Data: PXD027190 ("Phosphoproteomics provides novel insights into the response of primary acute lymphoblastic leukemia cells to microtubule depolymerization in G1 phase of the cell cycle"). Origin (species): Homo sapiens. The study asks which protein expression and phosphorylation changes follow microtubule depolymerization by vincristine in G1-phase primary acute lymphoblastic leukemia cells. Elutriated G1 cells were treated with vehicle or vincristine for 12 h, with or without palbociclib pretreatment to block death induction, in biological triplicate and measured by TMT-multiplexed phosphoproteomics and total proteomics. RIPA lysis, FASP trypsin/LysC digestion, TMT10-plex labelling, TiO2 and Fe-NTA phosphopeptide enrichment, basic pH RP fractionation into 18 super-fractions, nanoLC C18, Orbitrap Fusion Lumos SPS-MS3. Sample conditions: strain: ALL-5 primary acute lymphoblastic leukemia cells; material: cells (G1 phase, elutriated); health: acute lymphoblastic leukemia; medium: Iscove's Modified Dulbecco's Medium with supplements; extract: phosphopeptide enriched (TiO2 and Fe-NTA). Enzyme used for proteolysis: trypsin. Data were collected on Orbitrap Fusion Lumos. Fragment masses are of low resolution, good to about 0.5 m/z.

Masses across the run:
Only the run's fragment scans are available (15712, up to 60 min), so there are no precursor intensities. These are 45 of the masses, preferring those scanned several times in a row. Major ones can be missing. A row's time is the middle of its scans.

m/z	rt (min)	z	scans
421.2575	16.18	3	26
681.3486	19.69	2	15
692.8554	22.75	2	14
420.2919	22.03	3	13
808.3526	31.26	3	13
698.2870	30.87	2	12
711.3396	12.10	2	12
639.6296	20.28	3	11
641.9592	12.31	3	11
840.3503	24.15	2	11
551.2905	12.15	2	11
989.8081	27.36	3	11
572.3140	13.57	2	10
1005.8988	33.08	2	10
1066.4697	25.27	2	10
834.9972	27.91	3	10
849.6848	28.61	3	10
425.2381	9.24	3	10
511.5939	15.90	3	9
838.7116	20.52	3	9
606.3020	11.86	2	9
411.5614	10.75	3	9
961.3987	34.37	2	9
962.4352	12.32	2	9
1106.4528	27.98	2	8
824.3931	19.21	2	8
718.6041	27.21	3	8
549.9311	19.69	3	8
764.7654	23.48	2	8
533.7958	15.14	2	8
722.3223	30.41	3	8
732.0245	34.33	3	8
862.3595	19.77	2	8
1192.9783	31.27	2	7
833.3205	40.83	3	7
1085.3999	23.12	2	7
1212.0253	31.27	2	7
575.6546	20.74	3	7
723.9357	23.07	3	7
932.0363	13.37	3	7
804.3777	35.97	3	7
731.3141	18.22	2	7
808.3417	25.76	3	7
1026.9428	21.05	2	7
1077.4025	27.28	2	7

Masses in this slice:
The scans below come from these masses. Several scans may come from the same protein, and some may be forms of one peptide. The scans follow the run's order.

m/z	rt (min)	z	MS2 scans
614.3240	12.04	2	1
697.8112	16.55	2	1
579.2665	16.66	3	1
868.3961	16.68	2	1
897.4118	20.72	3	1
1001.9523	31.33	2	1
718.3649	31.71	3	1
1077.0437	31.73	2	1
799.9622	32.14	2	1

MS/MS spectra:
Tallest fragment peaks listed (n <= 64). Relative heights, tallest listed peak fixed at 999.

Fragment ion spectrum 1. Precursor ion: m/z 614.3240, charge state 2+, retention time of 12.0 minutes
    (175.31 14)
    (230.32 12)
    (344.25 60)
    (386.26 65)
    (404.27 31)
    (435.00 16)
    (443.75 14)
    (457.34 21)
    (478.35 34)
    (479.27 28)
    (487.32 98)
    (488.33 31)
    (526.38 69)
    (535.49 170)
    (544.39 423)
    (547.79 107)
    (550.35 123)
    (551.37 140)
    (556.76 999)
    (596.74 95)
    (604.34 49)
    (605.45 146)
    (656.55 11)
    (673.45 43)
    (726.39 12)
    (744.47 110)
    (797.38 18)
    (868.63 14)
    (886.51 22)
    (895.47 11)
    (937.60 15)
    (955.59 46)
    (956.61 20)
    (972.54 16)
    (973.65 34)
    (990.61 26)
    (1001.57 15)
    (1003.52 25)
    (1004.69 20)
Top hit: (tmt)-RAS(ph)SIAASR
Confidence: 95%
Assigned peaks: 404.27 -> y4, 457.34 -> b2, 478.35 -> b8-H3PO4++, 526.38 -> b3-H3PO4, 604.34 -> y6, 605.45 -> prec-H2O++, 673.45 -> y7-H3PO4, 726.39 -> b5-H3PO4, 744.47 -> y8-H3PO4, 797.38 -> b6-H3PO4, 868.63 -> b7-H3PO4, 895.47 -> b6, 955.59 -> b8-H3PO4, 956.61 -> b8-H3PO4 iso1

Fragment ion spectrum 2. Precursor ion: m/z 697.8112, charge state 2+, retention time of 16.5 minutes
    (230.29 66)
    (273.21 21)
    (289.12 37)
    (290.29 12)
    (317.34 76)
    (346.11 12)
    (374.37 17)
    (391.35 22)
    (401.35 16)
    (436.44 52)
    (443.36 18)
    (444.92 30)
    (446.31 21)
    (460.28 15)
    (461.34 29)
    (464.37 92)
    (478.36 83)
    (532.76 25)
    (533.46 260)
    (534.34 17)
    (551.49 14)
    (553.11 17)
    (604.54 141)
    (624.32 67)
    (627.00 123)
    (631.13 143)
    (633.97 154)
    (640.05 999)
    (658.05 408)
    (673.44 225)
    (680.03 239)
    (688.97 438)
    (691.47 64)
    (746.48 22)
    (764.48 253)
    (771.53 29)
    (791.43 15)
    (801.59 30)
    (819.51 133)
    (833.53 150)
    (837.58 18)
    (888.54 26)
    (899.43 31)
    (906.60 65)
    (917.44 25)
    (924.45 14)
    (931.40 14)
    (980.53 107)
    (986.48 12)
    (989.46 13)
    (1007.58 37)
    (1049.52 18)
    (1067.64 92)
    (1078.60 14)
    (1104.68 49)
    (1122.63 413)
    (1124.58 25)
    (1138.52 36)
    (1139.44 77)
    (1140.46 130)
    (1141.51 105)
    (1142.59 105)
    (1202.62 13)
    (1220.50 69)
Top hit: (tmt)-SFS(ph)ASQSTDR
Confidence: 85%
Close rivals: (tmt)-SFSAS(ph)QSTDR, probability 10%
Positional isomers that this scan does not fully resolve.
Assigned peaks for the first candidate: 273.21 -> y2-NH3, 317.34 -> b1, 391.35 -> y3, 436.44 -> a2, 446.31 -> b2-H2O, 461.34 -> y4-NH3, 464.37 -> b2, 478.36 -> y4, 533.46 -> b3-H3PO4, 534.34 -> b3-H3PO4 iso1, 604.54 -> b4-H3PO4, 688.97 -> prec-H2O++, 691.47 -> b5-H3PO4, 746.48 -> y7-H2O, 764.48 -> y7, 771.53 -> b5-H2O, 819.51 -> b6-H3PO4, 833.53 -> y8-H3PO4, 899.43 -> b6-H2O, 906.60 -> b7-H3PO4, 917.44 -> b6, 980.53 -> y9-H3PO4, 986.48 -> b7-H2O, 1007.58 -> b8-H3PO4, 1122.63 -> b9-H3PO4, 1202.62 -> b9-H2O, 1220.50 -> b9

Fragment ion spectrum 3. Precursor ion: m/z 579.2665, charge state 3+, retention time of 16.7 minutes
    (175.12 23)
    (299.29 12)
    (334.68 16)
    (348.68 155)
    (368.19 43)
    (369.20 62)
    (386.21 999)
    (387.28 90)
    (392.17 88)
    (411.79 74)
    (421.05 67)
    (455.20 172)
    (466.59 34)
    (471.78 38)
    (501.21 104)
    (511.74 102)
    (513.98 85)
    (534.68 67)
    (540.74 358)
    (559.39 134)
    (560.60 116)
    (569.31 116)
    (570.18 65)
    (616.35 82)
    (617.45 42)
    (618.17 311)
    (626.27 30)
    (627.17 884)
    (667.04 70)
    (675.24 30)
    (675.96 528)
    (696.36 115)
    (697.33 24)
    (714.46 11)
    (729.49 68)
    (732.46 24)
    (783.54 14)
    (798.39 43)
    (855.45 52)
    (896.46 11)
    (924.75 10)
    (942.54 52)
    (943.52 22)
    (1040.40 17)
Top hit: (tmt)-SLEHSGS(ph)LDDPNR
Confidence: 98%
Assigned peaks: 175.12 -> y1, 348.68 -> b4++, 368.19 -> y3-H2O, 369.20 -> y3-NH3, 386.21 -> y3, 387.28 -> y3 iso1, 392.17 -> b5++, 411.79 -> b6-H2O++, 421.05 -> b6++, 455.20 -> b7-H3PO4++, 471.78 -> y9-H3PO4++, 501.21 -> y4, 511.74 -> b8-H3PO4++ or y9-H2O++, 540.74 -> y10-H3PO4++, 559.39 -> b3, 569.31 -> b9-H3PO4++, 616.35 -> y5, 617.45 -> y5 iso1, 618.17 -> b9++, 627.17 -> b10-H3PO4++, 667.04 -> b10-H2O++, 675.24 -> b11-H3PO4++, 675.96 -> b10++, 696.36 -> b4, 697.33 -> b4 iso1, 729.49 -> y6, 732.46 -> b12-H3PO4++, 783.54 -> b5, 798.39 -> y7-H3PO4, 855.45 -> y8-H3PO4, 896.46 -> y7, 942.54 -> y9-H3PO4, 943.52 -> y9-H3PO4 iso1, 1040.40 -> y9

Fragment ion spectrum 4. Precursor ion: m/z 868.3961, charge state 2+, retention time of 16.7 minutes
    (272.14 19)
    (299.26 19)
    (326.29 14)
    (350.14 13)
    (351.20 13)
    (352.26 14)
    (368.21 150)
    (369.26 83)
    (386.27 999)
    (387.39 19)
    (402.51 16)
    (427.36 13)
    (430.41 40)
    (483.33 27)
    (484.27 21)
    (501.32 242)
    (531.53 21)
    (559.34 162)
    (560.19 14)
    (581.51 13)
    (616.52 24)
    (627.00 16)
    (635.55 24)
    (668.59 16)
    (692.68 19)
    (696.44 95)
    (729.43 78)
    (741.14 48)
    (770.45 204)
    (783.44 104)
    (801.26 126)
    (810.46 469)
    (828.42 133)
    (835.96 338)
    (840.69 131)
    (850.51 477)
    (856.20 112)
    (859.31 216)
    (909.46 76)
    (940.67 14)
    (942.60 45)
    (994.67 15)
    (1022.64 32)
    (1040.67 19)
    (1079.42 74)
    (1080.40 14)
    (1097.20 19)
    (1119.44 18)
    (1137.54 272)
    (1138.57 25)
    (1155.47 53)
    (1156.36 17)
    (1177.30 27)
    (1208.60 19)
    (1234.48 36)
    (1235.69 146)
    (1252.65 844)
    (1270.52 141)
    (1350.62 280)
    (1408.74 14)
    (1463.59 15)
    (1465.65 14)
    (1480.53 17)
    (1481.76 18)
Same neutral mass as scan 3, in a different charge state and at about the same time. The peaks in common include scan 3's b3, b4, b5, y3, y4 and y6.
Top hit: (tmt)-SLEHSGS(ph)LDDPNR
Confidence: 95%
Assigned peaks: 368.21 -> y3-H2O, 386.27 -> y3, 387.39 -> y3 iso1, 430.41 -> b2, 483.33 -> y4-H2O, 501.32 -> y4, 531.53 -> a3, 559.34 -> b3, 560.19 -> b3 iso1, 696.44 -> b4, 729.43 -> y6, 783.44 -> b5, 840.69 -> b6, 859.31 -> prec-H2O++, 909.46 -> b7-H3PO4, 942.60 -> y9-H3PO4, 1022.64 -> b8-H3PO4, 1079.42 -> y10-H3PO4, 1080.40 -> y10-H3PO4 iso1, 1137.54 -> b9-H3PO4, 1138.57 -> b9-H3PO4 iso1, 1208.60 -> y11-H3PO4, 1235.69 -> b9, 1252.65 -> b10-H3PO4, 1350.62 -> b10

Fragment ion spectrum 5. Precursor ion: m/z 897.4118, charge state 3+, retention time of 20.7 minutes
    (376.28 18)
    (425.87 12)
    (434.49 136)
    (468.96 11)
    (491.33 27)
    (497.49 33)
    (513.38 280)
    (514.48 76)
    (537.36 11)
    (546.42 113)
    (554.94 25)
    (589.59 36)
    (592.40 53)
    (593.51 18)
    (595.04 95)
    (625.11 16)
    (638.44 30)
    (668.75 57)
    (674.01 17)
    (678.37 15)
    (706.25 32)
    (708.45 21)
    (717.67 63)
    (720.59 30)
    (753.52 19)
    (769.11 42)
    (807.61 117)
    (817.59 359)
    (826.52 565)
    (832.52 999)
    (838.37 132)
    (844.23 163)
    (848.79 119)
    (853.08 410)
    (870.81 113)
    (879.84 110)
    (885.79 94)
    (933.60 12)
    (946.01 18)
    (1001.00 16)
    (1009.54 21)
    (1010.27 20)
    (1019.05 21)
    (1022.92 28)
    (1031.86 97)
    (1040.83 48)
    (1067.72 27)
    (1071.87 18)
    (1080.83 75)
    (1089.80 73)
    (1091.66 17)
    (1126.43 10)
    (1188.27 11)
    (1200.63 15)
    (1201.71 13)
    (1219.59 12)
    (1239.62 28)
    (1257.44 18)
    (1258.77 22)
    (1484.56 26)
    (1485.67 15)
Top hit: (tmt)-TSQC(cam)SS(ph)PSLSASPGS(ph)PTRPQIR
Confidence: 30%
Close rivals: (tmt)-TSQC(cam)SS(ph)PSLSAS(ph)PGSPTRPQIR, probability 25%; (tmt)-TSQC(cam)S(ph)SPSLSASPGS(ph)PTRPQIR, probability 20%; (tmt)-TSQC(cam)S(ph)SPSLSAS(ph)PGSPTRPQIR, probability 15%
Positional isomers that this scan does not fully resolve.
Assigned peaks for the first candidate: 434.49 -> y7++, 497.49 -> y9-H3PO4++, 513.38 -> y4, 514.48 -> y4 iso1, 546.42 -> b3 or y9++, 589.59 -> y11-H3PO4++, 595.04 -> y10++, 638.44 -> y11++, 706.25 -> b4, 717.67 -> y13++, 817.59 -> y15++, 1040.83 -> b18-H3PO4++, 1089.80 -> b18++, 1239.62 -> b9-H2O, 1484.56 -> b12-H2O, 1485.67 -> b12-H2O iso1

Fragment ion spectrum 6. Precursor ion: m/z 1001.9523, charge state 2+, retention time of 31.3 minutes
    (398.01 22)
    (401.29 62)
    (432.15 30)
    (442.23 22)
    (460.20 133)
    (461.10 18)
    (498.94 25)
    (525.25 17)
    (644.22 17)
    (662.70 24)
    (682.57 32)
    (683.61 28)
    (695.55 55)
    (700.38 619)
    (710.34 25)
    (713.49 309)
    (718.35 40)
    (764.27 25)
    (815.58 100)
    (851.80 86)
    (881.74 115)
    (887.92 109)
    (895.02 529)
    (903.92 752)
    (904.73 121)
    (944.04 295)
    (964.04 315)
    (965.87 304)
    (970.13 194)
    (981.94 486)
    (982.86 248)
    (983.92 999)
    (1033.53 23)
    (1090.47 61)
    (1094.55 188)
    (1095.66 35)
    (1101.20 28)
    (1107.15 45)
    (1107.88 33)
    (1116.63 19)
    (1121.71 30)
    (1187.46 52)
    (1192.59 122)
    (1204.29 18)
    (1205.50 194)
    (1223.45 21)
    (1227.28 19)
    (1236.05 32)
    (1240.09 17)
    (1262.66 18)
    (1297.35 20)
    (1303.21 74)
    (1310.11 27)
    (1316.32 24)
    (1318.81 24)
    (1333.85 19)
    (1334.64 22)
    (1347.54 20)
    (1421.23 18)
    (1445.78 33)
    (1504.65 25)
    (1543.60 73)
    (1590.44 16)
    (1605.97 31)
Top hit: (tmt)-TEPSS(ph)PLS(ph)DPSDIIR
Confidence: 95%
Assigned peaks: 401.29 -> y3, 432.15 -> a2, 442.23 -> b2-H2O, 460.20 -> b2, 461.10 -> b2 iso1, 700.38 -> y6, 713.49 -> b5-H3PO4, 815.58 -> y7, 1090.47 -> b8-H3PO4, 1094.55 -> y10-H3PO4, 1192.59 -> y10, 1205.50 -> b9-H3PO4, 1445.78 -> y13-H3PO4, 1504.65 -> b12-H3PO4, 1543.60 -> y13

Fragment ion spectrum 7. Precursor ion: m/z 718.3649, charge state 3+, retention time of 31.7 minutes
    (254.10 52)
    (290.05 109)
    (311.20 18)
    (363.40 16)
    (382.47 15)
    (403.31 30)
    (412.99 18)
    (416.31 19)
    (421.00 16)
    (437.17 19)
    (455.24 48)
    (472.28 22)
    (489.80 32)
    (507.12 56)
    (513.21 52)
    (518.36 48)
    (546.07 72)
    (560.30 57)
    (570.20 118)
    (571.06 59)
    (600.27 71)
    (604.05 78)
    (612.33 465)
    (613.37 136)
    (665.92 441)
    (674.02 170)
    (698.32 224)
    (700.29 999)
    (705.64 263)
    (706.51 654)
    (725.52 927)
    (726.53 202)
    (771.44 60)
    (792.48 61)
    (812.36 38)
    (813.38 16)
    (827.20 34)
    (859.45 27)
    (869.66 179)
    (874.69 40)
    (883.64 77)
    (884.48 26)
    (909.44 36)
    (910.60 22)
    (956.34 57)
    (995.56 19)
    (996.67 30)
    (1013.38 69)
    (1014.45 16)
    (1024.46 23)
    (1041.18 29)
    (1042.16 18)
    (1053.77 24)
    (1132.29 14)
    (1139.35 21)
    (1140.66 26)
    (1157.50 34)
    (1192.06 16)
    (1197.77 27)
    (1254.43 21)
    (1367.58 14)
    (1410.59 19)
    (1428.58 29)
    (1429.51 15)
Top hit: (tmt)-LGLVIPSSGSGSGNQS(ph)IDR
Confidence: 99%
Assigned peaks: 290.05 -> y2, 403.31 -> y3, 472.28 -> y4-H3PO4, 507.12 -> y9++, 513.21 -> b3, 518.36 -> b9-H2O++, 570.20 -> y4, 600.27 -> y5-H3PO4, 612.33 -> b4, 613.37 -> b4 iso1, 665.92 -> y14-H3PO4++ or y13++, 698.32 -> y5, 705.64 -> y14-H2O++, 725.52 -> b5, 726.53 -> b5 iso1, 792.48 -> b15++, 812.36 -> y6, 813.38 -> y6 iso1, 827.20 -> b16-H3PO4++, 883.64 -> b17-H3PO4++, 909.44 -> b7, 910.60 -> b7 iso1, 956.34 -> y8, 996.67 -> b8, 1013.38 -> y9, 1014.45 -> y9 iso1, 1053.77 -> b9, 1140.66 -> b10, 1157.50 -> y11, 1197.77 -> b11, 1428.58 -> y14, 1429.51 -> y14 iso1

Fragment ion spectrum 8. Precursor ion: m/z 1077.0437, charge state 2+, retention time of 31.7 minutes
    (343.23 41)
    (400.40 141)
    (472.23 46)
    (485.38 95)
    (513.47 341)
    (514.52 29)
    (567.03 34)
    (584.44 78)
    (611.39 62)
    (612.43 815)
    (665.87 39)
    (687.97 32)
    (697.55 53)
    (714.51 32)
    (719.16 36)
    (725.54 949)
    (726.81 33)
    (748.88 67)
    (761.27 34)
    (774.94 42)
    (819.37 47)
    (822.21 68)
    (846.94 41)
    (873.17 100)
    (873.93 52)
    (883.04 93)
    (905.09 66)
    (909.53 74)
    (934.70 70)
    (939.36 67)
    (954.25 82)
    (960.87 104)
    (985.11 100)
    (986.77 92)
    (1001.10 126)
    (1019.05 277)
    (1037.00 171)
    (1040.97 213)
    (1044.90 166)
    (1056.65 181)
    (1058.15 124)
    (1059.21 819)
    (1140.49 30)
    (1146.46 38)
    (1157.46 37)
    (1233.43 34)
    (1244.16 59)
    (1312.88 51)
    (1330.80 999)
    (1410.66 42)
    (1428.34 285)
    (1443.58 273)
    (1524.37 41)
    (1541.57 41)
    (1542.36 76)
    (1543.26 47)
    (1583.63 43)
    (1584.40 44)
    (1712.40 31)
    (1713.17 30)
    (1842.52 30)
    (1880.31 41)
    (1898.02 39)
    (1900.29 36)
Same neutral mass as scan 7, at another charge and at about the same time. Recurring here: that scan's b3, b4, b5, b7, y11 and y14.
Top hit: (tmt)-LGLVIPSSGSGSGNQS(ph)IDR
Confidence: 75%
Close rivals: (tmt)-LGLVIPSSGSGS(ph)GNQSIDR, probability 15%; (tmt)-LGLVIPSSGS(ph)GSGNQSIDR, probability 5%
Positional isomers that this scan does not fully resolve.
Assigned peaks for the first candidate: 343.23 -> b1, 400.40 -> b2, 472.23 -> y4-H3PO4, 485.38 -> a3, 513.47 -> b3, 514.52 -> b3 iso1, 584.44 -> a4, 612.43 -> b4, 665.87 -> y14-H3PO4++, 697.55 -> a5, 714.51 -> y6-H3PO4, 725.54 -> b5, 909.53 -> b7, 939.36 -> y8-NH3, 1059.21 -> y11-H3PO4, 1146.46 -> y12-H3PO4, 1157.46 -> y11, 1233.43 -> y13-H3PO4, 1330.80 -> y14-H3PO4, 1410.66 -> y14-H2O, 1428.34 -> y14, 1443.58 -> y15-H3PO4, 1541.57 -> y15

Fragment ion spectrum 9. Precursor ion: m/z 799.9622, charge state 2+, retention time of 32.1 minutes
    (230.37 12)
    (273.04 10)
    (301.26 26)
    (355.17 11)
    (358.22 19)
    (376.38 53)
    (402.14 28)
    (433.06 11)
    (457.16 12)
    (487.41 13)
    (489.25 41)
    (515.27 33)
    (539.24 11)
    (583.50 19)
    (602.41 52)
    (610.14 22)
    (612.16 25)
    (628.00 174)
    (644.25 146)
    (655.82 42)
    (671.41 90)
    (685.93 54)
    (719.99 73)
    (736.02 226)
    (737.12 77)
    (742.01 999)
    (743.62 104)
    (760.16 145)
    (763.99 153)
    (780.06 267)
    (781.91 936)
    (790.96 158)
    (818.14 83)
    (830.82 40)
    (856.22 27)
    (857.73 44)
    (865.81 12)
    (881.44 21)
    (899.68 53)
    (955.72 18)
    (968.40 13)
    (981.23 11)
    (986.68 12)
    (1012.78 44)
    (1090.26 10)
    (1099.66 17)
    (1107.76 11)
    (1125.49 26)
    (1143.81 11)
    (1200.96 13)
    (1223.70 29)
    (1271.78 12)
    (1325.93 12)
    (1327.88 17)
Top hit: (tmt)-ATLEVSS(ph)IIK(tmt)
Confidence: 90%
Close rivals: (tmt)-ATLEVS(ph)SIIK(tmt), probability 5%
Positional isomers that this scan does not fully resolve.
Assigned peaks for the first candidate: 301.26 -> b1, 376.38 -> y1, 402.14 -> b2, 489.25 -> y2, 515.27 -> b3, 602.41 -> y3, 644.25 -> b4, 671.41 -> y4-H3PO4, 743.62 -> b5, 790.96 -> prec-H2O++, 857.73 -> y6-H3PO4, 899.68 -> b7-H3PO4, 986.68 -> y7-H3PO4, 1012.78 -> b8-H3PO4, 1099.66 -> y8-H3PO4, 1125.49 -> b9-H3PO4, 1223.70 -> b9

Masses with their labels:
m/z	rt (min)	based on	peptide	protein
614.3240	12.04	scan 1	(tmt)-RAS(ph)SIAASR	TTC7A
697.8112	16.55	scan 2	(tmt)-SFS(ph)ASQSTDR (site uncertain)	ZBTB21
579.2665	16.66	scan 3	(tmt)-SLEHSGS(ph)LDDPNR	ZBTB21
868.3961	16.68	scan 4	(tmt)-SLEHSGS(ph)LDDPNR	ZBTB21
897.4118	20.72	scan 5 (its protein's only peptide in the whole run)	(tmt)-TSQC(cam)SS(ph)PSLSASPGS(ph)PTRPQIR (site uncertain)	ZEB1 (rests on one peptide)
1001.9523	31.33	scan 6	(tmt)-TEPSS(ph)PLS(ph)DPSDIIR	ZBTB21
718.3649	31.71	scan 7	(tmt)-LGLVIPSSGSGSGNQS(ph)IDR	ZBTB21
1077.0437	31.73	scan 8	(tmt)-LGLVIPSSGSGSGNQS(ph)IDR (site uncertain)	ZBTB21
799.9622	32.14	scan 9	(tmt)-ATLEVSS(ph)IIK(tmt) (site uncertain)	ARFGAP3

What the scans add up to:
- Scans 2, 3, 4, 6, 7 and 8: 4 peptides of Zinc finger and BTB domain-containing protein 21 (ZBTB21, Q9ULJ3). These scans cover residues 219-231, 313-331, 409-418 and 431-445 of its 1066 residues.